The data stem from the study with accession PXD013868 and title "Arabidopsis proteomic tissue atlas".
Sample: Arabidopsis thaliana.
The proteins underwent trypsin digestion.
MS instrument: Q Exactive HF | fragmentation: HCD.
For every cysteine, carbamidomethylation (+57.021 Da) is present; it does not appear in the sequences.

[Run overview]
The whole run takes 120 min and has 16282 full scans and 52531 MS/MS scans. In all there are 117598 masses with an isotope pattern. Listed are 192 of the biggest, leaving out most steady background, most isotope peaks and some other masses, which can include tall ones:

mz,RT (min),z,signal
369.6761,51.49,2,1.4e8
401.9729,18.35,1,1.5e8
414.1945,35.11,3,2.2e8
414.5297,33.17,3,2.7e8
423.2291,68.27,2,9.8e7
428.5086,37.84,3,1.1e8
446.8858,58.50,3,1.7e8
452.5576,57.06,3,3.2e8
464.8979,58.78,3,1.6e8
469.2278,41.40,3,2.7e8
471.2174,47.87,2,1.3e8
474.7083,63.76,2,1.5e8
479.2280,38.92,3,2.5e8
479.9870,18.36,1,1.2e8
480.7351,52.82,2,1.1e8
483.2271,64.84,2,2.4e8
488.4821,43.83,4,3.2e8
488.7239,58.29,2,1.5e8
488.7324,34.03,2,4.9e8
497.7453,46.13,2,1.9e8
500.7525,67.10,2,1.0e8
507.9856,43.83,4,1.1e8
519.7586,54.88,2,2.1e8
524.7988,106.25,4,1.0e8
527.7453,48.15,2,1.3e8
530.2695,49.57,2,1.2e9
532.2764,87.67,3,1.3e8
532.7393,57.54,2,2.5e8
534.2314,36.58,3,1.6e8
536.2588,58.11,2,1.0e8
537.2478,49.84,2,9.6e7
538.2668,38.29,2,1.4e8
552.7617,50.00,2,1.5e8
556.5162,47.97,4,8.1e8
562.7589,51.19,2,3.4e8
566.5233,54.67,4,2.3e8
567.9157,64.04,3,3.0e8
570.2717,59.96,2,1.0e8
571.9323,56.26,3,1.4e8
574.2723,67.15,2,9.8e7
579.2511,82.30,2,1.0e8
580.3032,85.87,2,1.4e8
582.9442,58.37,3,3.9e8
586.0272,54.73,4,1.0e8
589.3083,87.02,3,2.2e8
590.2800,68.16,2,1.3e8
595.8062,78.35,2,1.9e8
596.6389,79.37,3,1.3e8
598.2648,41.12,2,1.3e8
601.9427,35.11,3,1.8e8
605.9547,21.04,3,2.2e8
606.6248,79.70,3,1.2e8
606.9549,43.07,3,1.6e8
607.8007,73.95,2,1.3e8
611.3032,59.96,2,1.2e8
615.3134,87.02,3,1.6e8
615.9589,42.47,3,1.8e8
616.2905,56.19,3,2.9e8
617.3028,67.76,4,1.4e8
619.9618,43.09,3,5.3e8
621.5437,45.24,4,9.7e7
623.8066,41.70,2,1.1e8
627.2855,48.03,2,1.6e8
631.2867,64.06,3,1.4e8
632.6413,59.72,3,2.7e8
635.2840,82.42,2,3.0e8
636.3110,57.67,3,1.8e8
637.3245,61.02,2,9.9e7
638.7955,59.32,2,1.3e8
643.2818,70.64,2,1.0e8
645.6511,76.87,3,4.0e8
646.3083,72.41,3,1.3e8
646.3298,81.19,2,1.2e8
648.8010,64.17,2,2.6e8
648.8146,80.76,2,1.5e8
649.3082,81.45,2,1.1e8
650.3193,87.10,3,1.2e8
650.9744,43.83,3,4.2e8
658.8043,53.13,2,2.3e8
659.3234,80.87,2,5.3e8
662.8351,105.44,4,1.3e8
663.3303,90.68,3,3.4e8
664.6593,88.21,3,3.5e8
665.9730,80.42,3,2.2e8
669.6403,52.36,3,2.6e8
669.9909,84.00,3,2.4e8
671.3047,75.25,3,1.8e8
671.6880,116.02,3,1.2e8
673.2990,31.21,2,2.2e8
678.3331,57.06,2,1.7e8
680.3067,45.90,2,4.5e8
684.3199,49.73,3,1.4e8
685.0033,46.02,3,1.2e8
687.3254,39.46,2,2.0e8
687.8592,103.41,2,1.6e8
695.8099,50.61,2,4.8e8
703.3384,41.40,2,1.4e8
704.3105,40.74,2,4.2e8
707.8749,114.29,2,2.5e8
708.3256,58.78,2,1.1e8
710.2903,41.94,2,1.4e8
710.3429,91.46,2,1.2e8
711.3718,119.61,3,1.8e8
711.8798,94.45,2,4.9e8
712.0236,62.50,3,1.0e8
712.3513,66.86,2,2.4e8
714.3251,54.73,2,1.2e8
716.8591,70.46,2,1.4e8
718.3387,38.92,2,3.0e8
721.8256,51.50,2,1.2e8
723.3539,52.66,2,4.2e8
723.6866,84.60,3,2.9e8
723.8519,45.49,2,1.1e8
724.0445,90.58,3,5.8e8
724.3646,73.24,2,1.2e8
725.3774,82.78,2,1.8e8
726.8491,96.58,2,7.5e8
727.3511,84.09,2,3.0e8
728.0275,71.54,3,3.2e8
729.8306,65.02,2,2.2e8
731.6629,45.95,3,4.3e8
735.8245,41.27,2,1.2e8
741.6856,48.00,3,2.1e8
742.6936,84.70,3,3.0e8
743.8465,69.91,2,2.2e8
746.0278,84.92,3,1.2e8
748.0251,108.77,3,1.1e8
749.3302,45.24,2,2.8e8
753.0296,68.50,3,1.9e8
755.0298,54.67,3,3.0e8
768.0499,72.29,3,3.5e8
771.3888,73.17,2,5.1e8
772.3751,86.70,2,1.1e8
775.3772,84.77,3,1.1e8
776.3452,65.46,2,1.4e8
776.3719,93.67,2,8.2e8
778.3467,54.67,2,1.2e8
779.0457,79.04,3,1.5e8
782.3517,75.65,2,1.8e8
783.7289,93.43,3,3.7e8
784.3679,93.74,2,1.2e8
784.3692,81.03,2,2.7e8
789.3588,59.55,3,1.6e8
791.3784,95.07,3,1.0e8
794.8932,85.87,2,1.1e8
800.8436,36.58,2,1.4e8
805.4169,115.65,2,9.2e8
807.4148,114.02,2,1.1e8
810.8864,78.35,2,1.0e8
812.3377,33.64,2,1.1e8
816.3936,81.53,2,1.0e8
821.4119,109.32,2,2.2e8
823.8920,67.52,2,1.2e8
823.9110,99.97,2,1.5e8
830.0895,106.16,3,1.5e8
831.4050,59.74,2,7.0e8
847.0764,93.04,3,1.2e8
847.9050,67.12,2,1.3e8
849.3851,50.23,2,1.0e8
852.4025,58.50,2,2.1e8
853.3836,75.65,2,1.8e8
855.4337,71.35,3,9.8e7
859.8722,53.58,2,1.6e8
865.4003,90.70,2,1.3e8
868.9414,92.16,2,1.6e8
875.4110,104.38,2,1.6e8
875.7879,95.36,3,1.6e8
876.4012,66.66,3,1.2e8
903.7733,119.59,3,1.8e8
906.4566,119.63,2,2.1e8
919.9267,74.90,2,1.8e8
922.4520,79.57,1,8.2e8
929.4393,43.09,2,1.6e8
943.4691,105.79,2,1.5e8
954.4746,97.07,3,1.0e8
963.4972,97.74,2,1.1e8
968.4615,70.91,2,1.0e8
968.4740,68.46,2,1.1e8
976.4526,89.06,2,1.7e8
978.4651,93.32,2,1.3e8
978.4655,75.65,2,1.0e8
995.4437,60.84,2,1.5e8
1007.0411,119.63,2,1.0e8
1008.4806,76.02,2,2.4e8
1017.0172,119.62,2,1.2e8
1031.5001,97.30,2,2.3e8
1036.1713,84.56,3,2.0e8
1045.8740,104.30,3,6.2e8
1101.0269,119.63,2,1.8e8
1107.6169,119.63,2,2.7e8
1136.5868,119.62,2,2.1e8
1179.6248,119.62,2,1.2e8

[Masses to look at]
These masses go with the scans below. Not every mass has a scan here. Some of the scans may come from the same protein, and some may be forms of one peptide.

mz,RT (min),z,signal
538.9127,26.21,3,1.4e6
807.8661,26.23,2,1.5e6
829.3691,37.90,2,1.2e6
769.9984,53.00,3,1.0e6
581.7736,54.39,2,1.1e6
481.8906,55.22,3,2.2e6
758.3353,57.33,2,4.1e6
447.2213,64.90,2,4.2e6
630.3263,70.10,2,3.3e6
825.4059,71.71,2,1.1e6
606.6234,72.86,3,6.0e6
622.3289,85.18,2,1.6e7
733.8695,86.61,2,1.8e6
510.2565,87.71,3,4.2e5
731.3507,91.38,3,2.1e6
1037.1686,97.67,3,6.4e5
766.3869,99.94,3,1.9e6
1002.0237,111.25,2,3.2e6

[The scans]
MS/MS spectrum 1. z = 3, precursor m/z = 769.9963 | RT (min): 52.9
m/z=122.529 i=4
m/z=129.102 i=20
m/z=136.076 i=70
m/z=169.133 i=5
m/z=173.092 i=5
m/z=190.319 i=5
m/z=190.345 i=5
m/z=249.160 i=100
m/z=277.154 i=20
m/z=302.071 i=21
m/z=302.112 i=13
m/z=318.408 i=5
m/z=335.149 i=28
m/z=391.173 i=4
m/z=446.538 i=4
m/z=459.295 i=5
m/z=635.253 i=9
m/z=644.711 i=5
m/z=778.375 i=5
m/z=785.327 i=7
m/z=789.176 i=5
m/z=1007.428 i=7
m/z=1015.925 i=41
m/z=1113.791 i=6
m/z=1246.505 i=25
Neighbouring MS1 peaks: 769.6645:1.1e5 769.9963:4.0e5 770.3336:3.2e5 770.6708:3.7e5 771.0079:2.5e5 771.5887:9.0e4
Plausible peptides:
1. YISNSVMEHPDGNIDANDCR selected as M+1 (confidence 0.60)
Fragment ions:
a2: 249.160
immonium Y: 136.076
y18++: 1015.925
y2: 335.149
y11: 1246.505
b2: 277.154
y5: 635.253

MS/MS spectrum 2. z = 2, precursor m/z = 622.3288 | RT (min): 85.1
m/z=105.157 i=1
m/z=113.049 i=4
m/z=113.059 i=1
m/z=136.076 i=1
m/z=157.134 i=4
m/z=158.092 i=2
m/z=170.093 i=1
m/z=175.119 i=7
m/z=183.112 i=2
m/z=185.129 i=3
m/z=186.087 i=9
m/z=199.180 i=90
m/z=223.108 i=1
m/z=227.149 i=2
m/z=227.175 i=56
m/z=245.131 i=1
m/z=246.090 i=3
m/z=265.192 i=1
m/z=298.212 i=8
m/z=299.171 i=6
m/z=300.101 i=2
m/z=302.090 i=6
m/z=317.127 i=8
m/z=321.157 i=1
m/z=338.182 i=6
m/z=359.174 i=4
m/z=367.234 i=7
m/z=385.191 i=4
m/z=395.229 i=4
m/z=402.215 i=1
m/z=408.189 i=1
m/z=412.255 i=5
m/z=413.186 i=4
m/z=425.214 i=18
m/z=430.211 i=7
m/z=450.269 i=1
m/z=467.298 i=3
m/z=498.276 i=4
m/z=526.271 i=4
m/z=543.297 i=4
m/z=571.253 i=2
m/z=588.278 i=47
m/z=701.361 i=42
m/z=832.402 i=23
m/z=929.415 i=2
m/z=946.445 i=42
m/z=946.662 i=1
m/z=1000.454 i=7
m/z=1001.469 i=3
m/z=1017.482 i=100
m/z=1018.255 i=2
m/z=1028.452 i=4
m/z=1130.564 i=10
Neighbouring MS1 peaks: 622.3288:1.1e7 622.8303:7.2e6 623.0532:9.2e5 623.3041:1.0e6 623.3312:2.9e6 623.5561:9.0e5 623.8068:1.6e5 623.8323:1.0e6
Plausible peptides:
1. LLANMLYSYR (confidence 0.99)
Fragment ions:
y8: 1017.482
a2: 199.180
b2: 227.175
y4: 588.278
y5: 701.361
y7: 946.445
y6: 832.402
y3: 425.214
y9: 1130.564
int. AN: 186.087
int. ANM: 317.127
b3: 298.212
y8-NH3: 1000.454
y1: 175.119
int. LANM: 430.211
int. LAN: 299.171
y2: 338.182
b4: 412.255
b5: 543.297
b5-NH3: 526.271
b4-NH3: 395.229
int. LA-CO: 157.134
int. NML: 359.174
int. NM: 246.090
int. LA: 185.129
y4-NH3: 571.253
y7-NH3: 929.415
y1-NH3: 158.092
y2-NH3: 321.157
y3-NH3: 408.189
int. ML: 245.131
immonium Y: 136.076

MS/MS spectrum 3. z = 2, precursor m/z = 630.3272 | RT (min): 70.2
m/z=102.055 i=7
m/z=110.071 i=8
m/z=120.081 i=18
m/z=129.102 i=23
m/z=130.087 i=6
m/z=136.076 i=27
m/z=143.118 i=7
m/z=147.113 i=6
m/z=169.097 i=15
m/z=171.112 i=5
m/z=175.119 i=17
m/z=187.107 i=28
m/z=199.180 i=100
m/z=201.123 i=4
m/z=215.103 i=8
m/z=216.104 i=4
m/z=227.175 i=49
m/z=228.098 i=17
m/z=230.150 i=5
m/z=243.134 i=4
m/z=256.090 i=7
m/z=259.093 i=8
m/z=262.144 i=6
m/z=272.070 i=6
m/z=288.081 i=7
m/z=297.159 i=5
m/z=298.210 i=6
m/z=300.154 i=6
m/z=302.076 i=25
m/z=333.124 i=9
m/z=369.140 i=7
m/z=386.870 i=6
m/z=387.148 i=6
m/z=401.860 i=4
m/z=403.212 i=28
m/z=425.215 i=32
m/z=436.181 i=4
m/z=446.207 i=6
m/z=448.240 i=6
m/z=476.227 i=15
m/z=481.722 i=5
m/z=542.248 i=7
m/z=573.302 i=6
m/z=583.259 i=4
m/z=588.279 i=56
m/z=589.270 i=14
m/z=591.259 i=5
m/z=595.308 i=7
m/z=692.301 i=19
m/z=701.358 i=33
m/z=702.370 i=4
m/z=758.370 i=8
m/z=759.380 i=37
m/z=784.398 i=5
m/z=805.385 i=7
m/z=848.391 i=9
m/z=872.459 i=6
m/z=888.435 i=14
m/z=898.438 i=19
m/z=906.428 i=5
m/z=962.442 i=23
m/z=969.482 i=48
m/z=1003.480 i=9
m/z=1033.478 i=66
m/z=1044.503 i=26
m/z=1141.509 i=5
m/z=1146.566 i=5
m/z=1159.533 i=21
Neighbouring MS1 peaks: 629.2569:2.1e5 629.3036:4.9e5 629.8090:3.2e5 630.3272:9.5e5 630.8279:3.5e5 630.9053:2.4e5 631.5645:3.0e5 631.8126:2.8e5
Relative to scan 2, the neutral mass is about 16.00 Da heavier. The peaks in common include that scan's b2, b3, y1, y3, y4 and y5. Shifted by that mass: that scan's y6 to 848.391, y7 to 962.442, y8 to 1033.478, y9 to 1146.566.
Plausible peptides:
1. LLANM(+15.99)LYSYR (confidence 0.99)
Fragment ions:
a2: 199.180
y8: 1033.478
y4: 588.279
b2: 227.175
y8-CH4SO: 969.482
y5: 701.358
y3: 425.215
immonium Y: 136.076
y7: 962.442
y7-CH4SO: 898.438
y1: 175.119
y6: 848.391
int. ANM(+15.99): 333.124
int. LANM(+15.99): 446.207
b3: 298.210
y9: 1146.566
y6-CH4SO: 784.398
y7++: 481.722
Another precursor seems to contribute: VDGDIYFSVDK (2+, m/z 629.30): y1 147.113, b2 215.103, b4 387.148, y4 448.240, y5 595.308, y6 758.370

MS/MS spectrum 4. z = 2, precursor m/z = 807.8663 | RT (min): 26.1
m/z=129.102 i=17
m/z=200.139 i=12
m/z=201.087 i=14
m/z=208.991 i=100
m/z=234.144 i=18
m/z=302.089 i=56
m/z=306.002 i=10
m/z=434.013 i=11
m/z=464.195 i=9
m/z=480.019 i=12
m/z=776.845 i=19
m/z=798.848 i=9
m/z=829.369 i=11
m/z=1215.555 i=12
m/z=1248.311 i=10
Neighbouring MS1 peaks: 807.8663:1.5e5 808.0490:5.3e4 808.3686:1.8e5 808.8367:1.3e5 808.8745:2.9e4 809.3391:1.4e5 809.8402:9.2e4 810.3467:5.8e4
Plausible peptides:
1. EAAEGTQVEHVDDSK (confidence 0.90)
Fragment ions:
y2: 234.144
y1-H2O: 129.102
b2: 201.087
y7: 829.369
prec-H2O++: 798.848
y4: 464.195

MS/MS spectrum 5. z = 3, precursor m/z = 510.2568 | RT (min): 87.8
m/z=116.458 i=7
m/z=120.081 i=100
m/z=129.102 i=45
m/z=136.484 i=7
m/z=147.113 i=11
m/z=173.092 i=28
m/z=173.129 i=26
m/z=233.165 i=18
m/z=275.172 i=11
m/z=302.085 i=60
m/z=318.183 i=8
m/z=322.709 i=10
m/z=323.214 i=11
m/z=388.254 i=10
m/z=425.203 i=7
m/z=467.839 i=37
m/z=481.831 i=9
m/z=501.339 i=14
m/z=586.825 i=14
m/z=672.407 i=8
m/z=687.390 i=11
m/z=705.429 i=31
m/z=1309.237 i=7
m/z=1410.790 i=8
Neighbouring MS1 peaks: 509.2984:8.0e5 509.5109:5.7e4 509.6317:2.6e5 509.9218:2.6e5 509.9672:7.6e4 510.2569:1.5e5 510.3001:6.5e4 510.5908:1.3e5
Plausible peptides: no confident match

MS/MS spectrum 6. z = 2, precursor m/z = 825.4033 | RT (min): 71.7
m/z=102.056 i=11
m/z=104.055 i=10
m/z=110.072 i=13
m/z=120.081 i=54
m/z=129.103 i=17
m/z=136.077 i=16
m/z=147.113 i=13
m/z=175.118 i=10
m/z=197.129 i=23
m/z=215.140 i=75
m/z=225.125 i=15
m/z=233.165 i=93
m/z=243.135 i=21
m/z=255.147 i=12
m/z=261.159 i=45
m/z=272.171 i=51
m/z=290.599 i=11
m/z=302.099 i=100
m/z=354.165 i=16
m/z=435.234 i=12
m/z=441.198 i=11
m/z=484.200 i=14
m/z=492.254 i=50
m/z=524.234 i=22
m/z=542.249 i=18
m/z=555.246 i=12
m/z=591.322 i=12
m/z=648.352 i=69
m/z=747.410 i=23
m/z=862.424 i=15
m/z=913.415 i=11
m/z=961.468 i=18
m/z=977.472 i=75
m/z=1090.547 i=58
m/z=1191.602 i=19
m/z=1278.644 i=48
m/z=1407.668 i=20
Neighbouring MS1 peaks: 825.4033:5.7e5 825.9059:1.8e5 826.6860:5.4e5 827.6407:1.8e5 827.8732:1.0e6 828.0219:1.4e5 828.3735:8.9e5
Plausible peptides:
1. EIESTIDDVGVGYPR (confidence 0.99)
Fragment ions:
y9: 977.472
a2: 215.140
y6: 648.352
y10: 1090.547
y2: 272.171
y4: 492.254
y12: 1278.644
y7: 747.410
b2: 243.135
y13: 1407.668
y11: 1191.602
b5-H2O: 542.249
b3-H2O: 354.165
immonium Y: 136.077
b2-H2O: 225.125
y5: 591.322
y3: 435.234
y2-NH3: 255.147
b4-H2O: 441.198
a1: 102.056
y1: 175.118

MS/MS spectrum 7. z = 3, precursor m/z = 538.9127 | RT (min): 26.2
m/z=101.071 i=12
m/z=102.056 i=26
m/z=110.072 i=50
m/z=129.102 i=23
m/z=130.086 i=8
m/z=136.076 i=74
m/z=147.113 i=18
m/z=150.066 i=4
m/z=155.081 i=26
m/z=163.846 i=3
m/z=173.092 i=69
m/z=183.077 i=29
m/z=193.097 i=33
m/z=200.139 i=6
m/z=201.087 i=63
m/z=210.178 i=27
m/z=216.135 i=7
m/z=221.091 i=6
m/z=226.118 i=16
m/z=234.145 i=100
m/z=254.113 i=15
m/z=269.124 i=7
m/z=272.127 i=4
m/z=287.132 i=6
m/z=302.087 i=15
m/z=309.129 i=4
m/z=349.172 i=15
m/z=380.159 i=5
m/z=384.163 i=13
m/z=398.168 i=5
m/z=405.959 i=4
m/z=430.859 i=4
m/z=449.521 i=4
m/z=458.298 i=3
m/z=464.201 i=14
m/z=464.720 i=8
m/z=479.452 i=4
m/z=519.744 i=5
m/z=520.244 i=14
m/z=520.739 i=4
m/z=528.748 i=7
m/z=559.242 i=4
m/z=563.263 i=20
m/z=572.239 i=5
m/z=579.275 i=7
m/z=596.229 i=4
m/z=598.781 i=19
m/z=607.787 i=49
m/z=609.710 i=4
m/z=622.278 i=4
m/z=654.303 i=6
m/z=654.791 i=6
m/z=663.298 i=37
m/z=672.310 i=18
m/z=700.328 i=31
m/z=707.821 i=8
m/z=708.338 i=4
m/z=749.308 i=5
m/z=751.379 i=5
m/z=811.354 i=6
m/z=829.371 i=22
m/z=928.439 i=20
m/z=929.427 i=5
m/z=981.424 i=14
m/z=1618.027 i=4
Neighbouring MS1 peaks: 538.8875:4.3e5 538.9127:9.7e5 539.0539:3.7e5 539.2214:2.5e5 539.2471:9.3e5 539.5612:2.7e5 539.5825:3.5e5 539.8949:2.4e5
The same neutral mass as scan 4, in a different charge state and at about the same time. The peaks in common include scan 4's b2, y2, y4 and y7.
Plausible peptides:
1. EAAEGTQVEHVDDSK (confidence 0.99)
Fragment ions:
y2: 234.145
a2: 173.092
b2: 201.087
immonium H: 110.072
y11++: 607.787
y12-H2O++: 663.298
y6: 700.328
b2-H2O: 183.077
a1: 102.056
y1-H2O: 129.102
y7: 829.371
y8: 928.439
y5: 563.263
y11-H2O++: 598.781
y12++: 672.310
y1: 147.113
y3: 349.172
b3-H2O: 254.113
y4: 464.201
y9-NH3++: 520.244
immonium Q: 101.071
y1-NH3: 130.086
y13++: 707.821
y8++: 464.720
y9++: 528.748
y2-H2O: 216.135
y10++: 579.275
y7-H2O: 811.354
y9-H2O++: 519.744
b3: 272.127
b6: 559.242

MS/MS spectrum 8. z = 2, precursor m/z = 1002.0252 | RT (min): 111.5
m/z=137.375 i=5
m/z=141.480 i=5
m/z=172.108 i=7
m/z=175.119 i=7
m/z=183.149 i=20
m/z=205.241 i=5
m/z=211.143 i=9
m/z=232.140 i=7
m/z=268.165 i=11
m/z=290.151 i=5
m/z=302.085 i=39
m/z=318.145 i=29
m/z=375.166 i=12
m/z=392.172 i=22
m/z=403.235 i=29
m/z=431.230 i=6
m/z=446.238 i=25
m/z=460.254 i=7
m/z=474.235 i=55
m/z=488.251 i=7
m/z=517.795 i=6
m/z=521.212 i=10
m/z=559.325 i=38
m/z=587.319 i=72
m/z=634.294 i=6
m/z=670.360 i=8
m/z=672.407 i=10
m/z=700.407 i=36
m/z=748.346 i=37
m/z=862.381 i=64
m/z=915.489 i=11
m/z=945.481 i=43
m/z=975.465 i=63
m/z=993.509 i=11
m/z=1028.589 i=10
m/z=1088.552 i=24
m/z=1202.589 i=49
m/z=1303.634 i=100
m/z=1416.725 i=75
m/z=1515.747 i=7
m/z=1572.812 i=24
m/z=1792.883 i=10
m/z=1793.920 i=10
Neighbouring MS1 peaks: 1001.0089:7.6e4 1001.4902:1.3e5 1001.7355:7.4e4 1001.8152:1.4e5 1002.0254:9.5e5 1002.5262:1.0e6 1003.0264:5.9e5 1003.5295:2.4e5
Plausible peptides:
1. LPGYGVITNIINGGLECGR (confidence 0.99)
Fragment ions:
y12: 1303.634
y13: 1416.725
b6: 587.319
y8: 862.381
y9: 975.465
int. PGYGV: 474.235
y11: 1202.589
y18++: 945.481
a6: 559.325
y7: 748.346
b7: 700.407
a4: 403.235
int. PGY: 318.145
y10: 1088.552
y15: 1572.812
y3: 392.172
a2: 183.149
int. PGYG: 375.166
b9: 915.489
prec-NH3++: 993.509
b3: 268.165
y4: 521.212
y17: 1792.883
a7: 672.407
b10: 1028.589
b2: 211.143
b5: 488.251
a5: 460.254
y2: 232.140
y1: 175.119
b4: 431.230
y5: 634.294

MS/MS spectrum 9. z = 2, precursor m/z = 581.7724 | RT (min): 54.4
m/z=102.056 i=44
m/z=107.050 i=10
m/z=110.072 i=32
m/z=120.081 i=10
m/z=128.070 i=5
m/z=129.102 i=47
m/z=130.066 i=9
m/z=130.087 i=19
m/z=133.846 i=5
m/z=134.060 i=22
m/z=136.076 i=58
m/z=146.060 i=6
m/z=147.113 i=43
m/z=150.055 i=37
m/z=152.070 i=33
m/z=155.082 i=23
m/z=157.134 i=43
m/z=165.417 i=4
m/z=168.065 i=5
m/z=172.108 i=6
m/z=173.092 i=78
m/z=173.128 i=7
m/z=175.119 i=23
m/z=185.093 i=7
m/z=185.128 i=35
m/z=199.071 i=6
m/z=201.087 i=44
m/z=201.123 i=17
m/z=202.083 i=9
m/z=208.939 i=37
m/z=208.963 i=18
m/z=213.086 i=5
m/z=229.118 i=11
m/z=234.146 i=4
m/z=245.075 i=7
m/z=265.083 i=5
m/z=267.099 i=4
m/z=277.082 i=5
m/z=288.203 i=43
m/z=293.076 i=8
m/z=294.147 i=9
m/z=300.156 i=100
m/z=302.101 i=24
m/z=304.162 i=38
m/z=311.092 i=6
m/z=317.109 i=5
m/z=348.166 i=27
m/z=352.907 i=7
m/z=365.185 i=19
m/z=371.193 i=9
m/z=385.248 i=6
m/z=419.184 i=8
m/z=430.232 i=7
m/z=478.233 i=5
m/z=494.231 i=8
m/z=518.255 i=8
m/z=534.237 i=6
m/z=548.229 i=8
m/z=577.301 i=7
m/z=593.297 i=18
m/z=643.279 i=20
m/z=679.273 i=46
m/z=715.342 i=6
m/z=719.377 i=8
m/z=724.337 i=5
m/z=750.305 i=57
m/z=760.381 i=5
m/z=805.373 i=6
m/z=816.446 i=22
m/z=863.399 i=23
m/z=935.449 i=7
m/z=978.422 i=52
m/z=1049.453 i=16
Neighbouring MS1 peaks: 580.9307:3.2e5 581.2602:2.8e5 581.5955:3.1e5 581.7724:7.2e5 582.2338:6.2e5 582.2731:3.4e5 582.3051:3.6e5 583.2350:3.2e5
Plausible peptides:
1. LADLAMEDER (confidence 0.99)
Fragment ions:
b3: 300.156
y6: 750.305
y8: 978.422
y5: 679.273
immonium E: 102.056
a2: 157.134
y2: 304.162
b2: 185.128
y1: 175.119
y7: 863.399
y9: 1049.453
int. ADLA: 371.193
y3: 419.184
y4: 548.229

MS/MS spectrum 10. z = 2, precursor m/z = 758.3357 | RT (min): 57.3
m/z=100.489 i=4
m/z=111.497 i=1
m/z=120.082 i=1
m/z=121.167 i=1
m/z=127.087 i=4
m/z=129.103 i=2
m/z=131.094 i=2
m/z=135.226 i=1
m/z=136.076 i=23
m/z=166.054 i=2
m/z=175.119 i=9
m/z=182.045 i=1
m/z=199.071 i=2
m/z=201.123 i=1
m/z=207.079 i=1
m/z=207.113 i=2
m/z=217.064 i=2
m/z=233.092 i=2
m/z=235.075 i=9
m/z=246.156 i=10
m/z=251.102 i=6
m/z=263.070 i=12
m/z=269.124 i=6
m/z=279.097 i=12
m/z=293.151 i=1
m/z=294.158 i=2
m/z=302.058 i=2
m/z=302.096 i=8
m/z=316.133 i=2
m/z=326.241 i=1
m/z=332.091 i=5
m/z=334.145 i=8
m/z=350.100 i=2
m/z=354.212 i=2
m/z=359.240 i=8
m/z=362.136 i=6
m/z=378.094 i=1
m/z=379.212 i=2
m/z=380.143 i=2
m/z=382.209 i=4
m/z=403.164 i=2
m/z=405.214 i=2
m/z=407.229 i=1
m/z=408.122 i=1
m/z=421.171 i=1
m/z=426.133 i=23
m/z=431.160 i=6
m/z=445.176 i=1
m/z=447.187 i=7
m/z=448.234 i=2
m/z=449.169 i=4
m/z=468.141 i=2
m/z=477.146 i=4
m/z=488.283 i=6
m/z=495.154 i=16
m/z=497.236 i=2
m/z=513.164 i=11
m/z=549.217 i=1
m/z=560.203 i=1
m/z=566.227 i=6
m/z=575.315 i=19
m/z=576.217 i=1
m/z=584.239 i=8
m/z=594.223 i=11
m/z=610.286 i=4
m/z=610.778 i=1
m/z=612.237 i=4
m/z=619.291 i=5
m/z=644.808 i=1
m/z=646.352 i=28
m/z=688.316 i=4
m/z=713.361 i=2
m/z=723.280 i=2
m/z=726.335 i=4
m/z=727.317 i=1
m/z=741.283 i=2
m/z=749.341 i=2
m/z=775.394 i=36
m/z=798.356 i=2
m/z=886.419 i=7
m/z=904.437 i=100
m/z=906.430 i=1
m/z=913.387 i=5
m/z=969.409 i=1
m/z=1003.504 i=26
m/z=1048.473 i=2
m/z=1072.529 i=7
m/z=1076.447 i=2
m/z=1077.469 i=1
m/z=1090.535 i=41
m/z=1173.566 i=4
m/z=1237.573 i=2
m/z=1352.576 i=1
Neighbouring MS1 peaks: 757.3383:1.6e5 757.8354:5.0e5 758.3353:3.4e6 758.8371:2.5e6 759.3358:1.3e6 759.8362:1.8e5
Plausible peptides:
1. YDM(+15.99)SVEEASELAR (confidence 0.99)
Fragment ions:
y8: 904.437
y10: 1090.535
y7: 775.394
y6: 646.352
y9: 1003.504
b3: 426.133
immonium Y: 136.076
y5: 575.315
b4-H2O: 495.154
int. DM(+15.99): 263.070
b2: 279.097
b5-H2O: 594.223
b4: 513.164
y2: 246.156
y1: 175.119
int. M(+15.99)S: 235.075
y3: 359.240
int. M(+15.99)SV: 334.145
a5: 584.239
y10-H2O: 1072.529
y8-H2O: 886.419
b3-CH4SO: 362.136
a2: 251.102
y4: 488.283
int. DM(+15.99)S-H2O: 332.091
y11++: 619.291
prec-CH4SO++: 726.335
b4-CH4SO: 449.169
b5: 612.237
y11-H2O++: 610.286
int. M(+15.99)SV-H2O: 316.133
y11: 1237.573
int. M(+15.99)S-H2O: 217.064
int. DM(+15.99)S: 350.100
b6: 741.283
b3-H2O: 408.122
int. M(+15.99)S-CO: 207.079
y11-NH3++: 610.778

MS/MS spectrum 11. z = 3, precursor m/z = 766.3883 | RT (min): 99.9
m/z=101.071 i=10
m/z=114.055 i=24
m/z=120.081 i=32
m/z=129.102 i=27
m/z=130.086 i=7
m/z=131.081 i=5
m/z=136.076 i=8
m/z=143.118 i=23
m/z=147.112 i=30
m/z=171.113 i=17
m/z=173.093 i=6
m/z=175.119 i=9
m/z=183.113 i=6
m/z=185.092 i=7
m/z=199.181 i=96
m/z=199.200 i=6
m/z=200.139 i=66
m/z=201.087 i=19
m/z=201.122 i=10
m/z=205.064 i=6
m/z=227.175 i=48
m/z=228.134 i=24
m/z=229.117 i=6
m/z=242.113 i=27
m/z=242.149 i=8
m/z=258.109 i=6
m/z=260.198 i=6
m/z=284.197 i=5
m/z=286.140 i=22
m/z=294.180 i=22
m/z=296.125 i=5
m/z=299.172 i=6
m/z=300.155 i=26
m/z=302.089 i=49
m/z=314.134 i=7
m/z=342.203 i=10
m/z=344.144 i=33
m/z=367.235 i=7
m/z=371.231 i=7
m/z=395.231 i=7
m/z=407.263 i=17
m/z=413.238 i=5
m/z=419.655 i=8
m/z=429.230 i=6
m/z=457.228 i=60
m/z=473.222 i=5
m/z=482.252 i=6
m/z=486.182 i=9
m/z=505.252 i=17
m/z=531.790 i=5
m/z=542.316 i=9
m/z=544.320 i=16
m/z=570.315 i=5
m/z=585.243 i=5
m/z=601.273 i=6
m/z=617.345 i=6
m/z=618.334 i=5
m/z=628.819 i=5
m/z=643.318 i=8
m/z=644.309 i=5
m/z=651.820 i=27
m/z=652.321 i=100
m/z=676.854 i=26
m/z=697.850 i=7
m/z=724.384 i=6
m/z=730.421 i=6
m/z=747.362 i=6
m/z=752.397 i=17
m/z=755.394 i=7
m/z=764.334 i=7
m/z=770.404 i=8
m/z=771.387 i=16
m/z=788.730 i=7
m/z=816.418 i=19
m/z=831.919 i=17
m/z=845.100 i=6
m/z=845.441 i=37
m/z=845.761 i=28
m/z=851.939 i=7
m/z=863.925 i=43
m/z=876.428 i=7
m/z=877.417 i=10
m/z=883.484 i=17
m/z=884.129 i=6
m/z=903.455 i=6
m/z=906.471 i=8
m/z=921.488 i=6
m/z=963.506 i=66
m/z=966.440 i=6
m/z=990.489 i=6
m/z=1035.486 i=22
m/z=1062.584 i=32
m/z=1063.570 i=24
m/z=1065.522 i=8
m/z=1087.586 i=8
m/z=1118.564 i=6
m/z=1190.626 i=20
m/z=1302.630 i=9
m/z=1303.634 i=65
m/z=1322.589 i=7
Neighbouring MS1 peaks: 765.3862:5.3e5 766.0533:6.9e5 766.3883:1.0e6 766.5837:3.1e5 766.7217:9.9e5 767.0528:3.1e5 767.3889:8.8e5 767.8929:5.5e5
Plausible peptides:
1. ILDDIGGAFGM(+15.99)GAVGGSAFHFIK selected as M+1 (confidence 0.99)
Fragment ions:
y20+++: 652.321
a2: 199.181
y9: 963.506
b4: 457.228
b2: 227.175
y18++: 863.925
int. LDD: 344.144
immonium F: 120.081
y10: 1062.584
y1: 147.112
y1-H2O: 129.102
int. IGG: 228.134
y21++: 1035.486
int. DIG: 286.140
y12: 1190.626
y18-CH4SO++: 831.919
y3: 407.263
y15++: 771.387
y4: 544.320
b3: 342.203
a5: 542.316
y8: 906.471
y14++: 697.850
b8: 755.394
y1-NH3: 130.086
int. IGGA: 299.172
y9++: 482.252
y2: 260.198
b5: 570.315
y10++: 531.790

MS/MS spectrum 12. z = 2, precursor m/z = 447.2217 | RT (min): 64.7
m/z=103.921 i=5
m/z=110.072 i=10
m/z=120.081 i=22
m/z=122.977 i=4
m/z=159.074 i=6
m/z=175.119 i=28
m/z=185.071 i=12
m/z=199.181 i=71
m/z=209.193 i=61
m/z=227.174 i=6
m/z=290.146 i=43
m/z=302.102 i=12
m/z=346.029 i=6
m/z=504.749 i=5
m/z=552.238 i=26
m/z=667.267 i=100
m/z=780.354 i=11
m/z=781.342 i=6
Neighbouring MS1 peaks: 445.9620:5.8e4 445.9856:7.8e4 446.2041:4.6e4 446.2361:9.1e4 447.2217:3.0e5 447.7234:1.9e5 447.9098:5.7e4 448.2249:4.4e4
Plausible peptides:
1. LLDFDDR (confidence 0.99)
Fragment ions:
y5: 667.267
a2: 199.181
y2: 290.146
y1: 175.119
y4: 552.238
immonium F: 120.081
y6: 780.354
b2: 227.174

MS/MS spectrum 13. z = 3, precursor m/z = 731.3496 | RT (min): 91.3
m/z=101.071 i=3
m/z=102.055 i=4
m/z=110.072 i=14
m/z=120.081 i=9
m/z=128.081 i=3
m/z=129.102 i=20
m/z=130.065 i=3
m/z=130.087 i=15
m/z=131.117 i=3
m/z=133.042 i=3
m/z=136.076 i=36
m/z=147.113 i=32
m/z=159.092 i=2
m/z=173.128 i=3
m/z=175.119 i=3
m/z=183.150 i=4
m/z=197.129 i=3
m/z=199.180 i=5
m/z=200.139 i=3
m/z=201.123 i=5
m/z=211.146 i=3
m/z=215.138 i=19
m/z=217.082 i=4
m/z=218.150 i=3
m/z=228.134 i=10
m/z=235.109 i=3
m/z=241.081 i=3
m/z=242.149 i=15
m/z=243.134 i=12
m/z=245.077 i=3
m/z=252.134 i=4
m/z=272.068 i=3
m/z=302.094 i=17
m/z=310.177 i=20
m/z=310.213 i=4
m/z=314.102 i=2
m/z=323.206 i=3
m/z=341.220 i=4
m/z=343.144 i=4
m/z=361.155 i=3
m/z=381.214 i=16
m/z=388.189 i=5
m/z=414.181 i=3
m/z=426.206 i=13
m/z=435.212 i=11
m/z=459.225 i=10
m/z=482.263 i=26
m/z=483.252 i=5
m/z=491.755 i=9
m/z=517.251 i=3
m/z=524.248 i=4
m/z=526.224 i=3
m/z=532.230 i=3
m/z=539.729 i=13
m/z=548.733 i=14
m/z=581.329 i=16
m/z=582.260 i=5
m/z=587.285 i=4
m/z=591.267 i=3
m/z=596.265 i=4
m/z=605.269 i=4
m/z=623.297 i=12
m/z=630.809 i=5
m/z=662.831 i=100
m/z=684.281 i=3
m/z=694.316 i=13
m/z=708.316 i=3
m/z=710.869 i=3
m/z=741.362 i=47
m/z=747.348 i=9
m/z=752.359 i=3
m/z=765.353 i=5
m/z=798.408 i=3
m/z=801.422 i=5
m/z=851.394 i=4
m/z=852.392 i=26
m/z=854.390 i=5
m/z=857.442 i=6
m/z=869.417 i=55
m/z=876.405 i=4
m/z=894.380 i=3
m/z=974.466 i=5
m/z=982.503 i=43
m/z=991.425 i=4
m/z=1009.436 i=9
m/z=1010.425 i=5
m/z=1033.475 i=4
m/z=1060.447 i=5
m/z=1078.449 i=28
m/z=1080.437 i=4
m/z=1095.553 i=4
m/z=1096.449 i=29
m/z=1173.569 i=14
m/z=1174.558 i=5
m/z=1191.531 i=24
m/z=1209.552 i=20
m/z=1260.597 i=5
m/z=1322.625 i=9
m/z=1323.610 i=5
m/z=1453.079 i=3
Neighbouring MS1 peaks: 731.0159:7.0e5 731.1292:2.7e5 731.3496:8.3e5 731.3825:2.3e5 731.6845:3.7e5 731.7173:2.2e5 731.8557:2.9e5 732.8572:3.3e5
Plausible peptides:
1. EENLHAAEDSLLQCVTAYK selected as M+1 (confidence 0.99)
Fragment ions:
y7: 869.417
y6: 741.362
y8: 982.503
immonium Y: 136.076
y1: 147.113
b10: 1096.449
b10-H2O: 1078.449
y7-NH3: 852.392
y4: 482.263
b11-H2O: 1191.531
y2: 310.177
y1-H2O: 129.102
b11: 1209.552
y5: 581.329
y3: 381.214
int. LQ: 242.149
y1-NH3: 130.087
immonium H: 110.072
b10++: 548.733
b10-H2O++: 539.729
b6: 694.316
y7-H2O++: 426.206
y7++: 435.212
int. NL: 228.134
b9: 1009.436
y8++: 491.755
b12: 1322.625
b7-H2O: 747.348
int. SL: 201.123
b7: 765.353
a1: 102.055
b11-H2O++: 596.265
b11++: 605.269
int. CVT-H2O: 343.144
b9-H2O: 991.425
int. ED-CO: 217.082
int. CVT: 361.155
immonium C(cam): 133.042
b2-H2O: 241.081
int. NL-CO: 200.139
int. ED: 245.077
immonium Q: 101.071
int. AY: 235.109
int. SL-CO: 173.128

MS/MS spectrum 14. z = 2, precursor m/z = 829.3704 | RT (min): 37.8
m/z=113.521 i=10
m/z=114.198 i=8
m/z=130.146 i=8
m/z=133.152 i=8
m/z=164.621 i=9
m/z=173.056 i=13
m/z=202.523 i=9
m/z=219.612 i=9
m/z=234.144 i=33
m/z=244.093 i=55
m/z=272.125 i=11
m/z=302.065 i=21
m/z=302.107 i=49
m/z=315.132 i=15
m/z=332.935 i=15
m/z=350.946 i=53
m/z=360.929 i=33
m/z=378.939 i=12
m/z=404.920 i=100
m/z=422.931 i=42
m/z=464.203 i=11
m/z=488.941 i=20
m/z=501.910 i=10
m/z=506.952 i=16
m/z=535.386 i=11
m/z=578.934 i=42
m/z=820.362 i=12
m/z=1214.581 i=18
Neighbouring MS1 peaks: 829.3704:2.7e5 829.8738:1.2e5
Plausible peptides:
1. (+43.01)-EAAEGTQVEHVDDSK (confidence 0.40)
Fragment ions:
b2: 244.093
y2: 234.144
y11: 1214.581
b3: 315.132
b1: 173.056
prec-H2O++: 820.362
y4: 464.203
int. AAE: 272.125

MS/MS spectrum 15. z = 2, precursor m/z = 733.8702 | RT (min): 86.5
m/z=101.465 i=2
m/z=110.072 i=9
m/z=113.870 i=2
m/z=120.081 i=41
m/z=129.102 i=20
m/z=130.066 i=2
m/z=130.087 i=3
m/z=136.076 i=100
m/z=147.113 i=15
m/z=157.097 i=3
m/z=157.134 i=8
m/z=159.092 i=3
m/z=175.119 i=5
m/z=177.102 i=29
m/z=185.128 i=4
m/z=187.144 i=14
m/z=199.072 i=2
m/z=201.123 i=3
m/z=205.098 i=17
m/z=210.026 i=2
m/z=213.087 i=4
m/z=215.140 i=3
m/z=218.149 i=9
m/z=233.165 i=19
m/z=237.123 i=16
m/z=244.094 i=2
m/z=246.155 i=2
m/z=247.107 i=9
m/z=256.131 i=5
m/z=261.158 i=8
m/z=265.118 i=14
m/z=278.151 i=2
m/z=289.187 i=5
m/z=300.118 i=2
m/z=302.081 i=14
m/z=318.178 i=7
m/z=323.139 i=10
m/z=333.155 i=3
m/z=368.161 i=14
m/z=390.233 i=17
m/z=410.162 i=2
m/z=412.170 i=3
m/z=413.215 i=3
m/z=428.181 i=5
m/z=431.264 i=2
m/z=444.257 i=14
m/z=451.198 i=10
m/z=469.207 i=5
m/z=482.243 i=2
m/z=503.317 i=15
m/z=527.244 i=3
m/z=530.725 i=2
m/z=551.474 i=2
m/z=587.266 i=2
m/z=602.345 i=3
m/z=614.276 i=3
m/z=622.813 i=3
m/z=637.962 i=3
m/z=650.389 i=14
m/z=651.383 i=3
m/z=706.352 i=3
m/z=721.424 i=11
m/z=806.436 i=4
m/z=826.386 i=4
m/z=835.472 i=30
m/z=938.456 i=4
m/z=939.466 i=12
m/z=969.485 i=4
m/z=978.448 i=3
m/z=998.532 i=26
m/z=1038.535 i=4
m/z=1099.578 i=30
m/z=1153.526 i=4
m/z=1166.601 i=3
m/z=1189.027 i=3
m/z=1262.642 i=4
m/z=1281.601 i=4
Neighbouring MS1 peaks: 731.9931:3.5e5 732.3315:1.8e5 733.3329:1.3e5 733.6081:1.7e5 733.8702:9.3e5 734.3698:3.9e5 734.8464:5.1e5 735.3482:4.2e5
Plausible peptides:
1. GFYTYNAFITAAK (confidence 0.99)
Fragment ions:
immonium Y: 136.076
immonium F: 120.081
y10: 1099.578
y8: 835.472
a2: 177.102
y9: 998.532
y1-H2O: 129.102
int. FI-CO: 233.165
y4: 390.233
b2: 205.098
int. YT-CO: 237.123
y5: 503.317
y1: 147.113
b3: 368.161
int. IT-CO: 187.144
y6: 650.389
int. YT: 265.118
y7: 721.424
b4-H2O: 451.198
int. YT-H2O: 247.107
y2: 218.149
int. FI: 261.158
y3: 289.187
int. YTY: 428.181
b4: 469.207
y11: 1262.642
int. NAF: 333.155
y1-NH3: 130.087
int. IT: 215.140
y2-NH3: 201.123
y11-H2O++: 622.813

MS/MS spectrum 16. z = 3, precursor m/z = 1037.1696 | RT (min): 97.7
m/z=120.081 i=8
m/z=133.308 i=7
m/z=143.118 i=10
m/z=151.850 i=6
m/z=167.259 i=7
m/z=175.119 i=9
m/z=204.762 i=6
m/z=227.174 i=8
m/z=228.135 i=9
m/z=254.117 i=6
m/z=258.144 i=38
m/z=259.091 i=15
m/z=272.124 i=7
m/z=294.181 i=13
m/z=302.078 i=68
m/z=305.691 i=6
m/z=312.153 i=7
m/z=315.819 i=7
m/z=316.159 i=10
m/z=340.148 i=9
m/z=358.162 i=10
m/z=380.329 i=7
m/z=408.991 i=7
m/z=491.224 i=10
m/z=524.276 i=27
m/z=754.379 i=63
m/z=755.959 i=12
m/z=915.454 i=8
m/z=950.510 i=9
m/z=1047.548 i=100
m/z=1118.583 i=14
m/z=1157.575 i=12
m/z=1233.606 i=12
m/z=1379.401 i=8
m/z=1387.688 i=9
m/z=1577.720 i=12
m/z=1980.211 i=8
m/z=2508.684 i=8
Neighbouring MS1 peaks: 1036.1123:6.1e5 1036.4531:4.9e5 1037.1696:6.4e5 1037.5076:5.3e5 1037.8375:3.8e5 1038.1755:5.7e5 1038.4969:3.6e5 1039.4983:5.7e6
Plausible peptides:
1. EEVQPGSESKTEVLESFDAPPVPSFEFK (confidence 0.90)
Fragment ions:
y9: 1047.548
y6: 754.379
y9++: 524.276
b2: 259.091
y10: 1118.583
y2: 294.181
y11: 1233.606
b3: 358.162
y8: 950.510
b3-H2O: 340.148
int. VQ: 228.135
immonium F: 120.081

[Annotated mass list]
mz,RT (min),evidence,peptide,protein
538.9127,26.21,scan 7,EAAEGTQVEHVDDSK,WDL5
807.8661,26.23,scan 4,EAAEGTQVEHVDDSK,WDL5
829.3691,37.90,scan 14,(+43.01)-EAAEGTQVEHVDDSK (only a guess),"WDL5, if the peptide is right"
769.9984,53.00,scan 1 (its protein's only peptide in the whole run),YISNSVMEHPDGNIDANDCR selected as M+1 (uncertain),"Knl1 C-terminal RWD domain-containing protein (F4IV62), if the peptide is right (rests on one peptide)"
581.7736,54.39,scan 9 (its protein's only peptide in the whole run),LADLAMEDER,At3g17250 (rests on one peptide)
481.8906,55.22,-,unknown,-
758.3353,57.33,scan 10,YDM(+15.99)SVEEASELAR,PBE1
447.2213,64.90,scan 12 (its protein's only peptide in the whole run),LLDFDDR,PDS5B (rests on one peptide)
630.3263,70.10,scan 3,LLANM(+15.99)LYSYR,PBE1 (or a close relative)
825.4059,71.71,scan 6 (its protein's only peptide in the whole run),EIESTIDDVGVGYPR,Knl1 C-terminal RWD domain-containing protein (F4IV62) (rests on one peptide)
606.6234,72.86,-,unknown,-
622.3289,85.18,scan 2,LLANMLYSYR,PBE1 (or a close relative)
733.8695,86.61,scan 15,GFYTYNAFITAAK,CHI-B
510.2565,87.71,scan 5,unknown,-
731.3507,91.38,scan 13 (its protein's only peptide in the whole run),EENLHAAEDSLLQCVTAYK selected as M+1,Tetratricopeptide repeat (TPR)-like superfamily protein (F4K786) (rests on one peptide)
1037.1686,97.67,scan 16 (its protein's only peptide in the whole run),EEVQPGSESKTEVLESFDAPPVPSFEFK,TIM17-2 (rests on one peptide)
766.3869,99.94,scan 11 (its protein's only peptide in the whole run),ILDDIGGAFGM(+15.99)GAVGGSAFHFIK selected as M+1,TIM17-2 (rests on one peptide)
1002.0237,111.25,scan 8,LPGYGVITNIINGGLECGR,CHI-B

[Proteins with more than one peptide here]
- Scans 2, 3 and 10: 2 peptides of Proteasome subunit beta type-5-A (PBE1, O23717). These scans cover residues 139-148 and 202-214 of its 274 residues. 1 of the peptides could also come from a close relative.
- Scans 8 and 15: 2 peptides of Basic endochitinase B (CHI-B, P19171). These scans cover residues 111-123 and 272-290 of its 335 residues.
- Scans 11 and 16: 2 peptides of Mitochondrial import inner membrane translocase subunit TIM17-2 (TIM17-2, Q9SP35). These scans cover residues 15-37 and 216-243 of its 243 residues.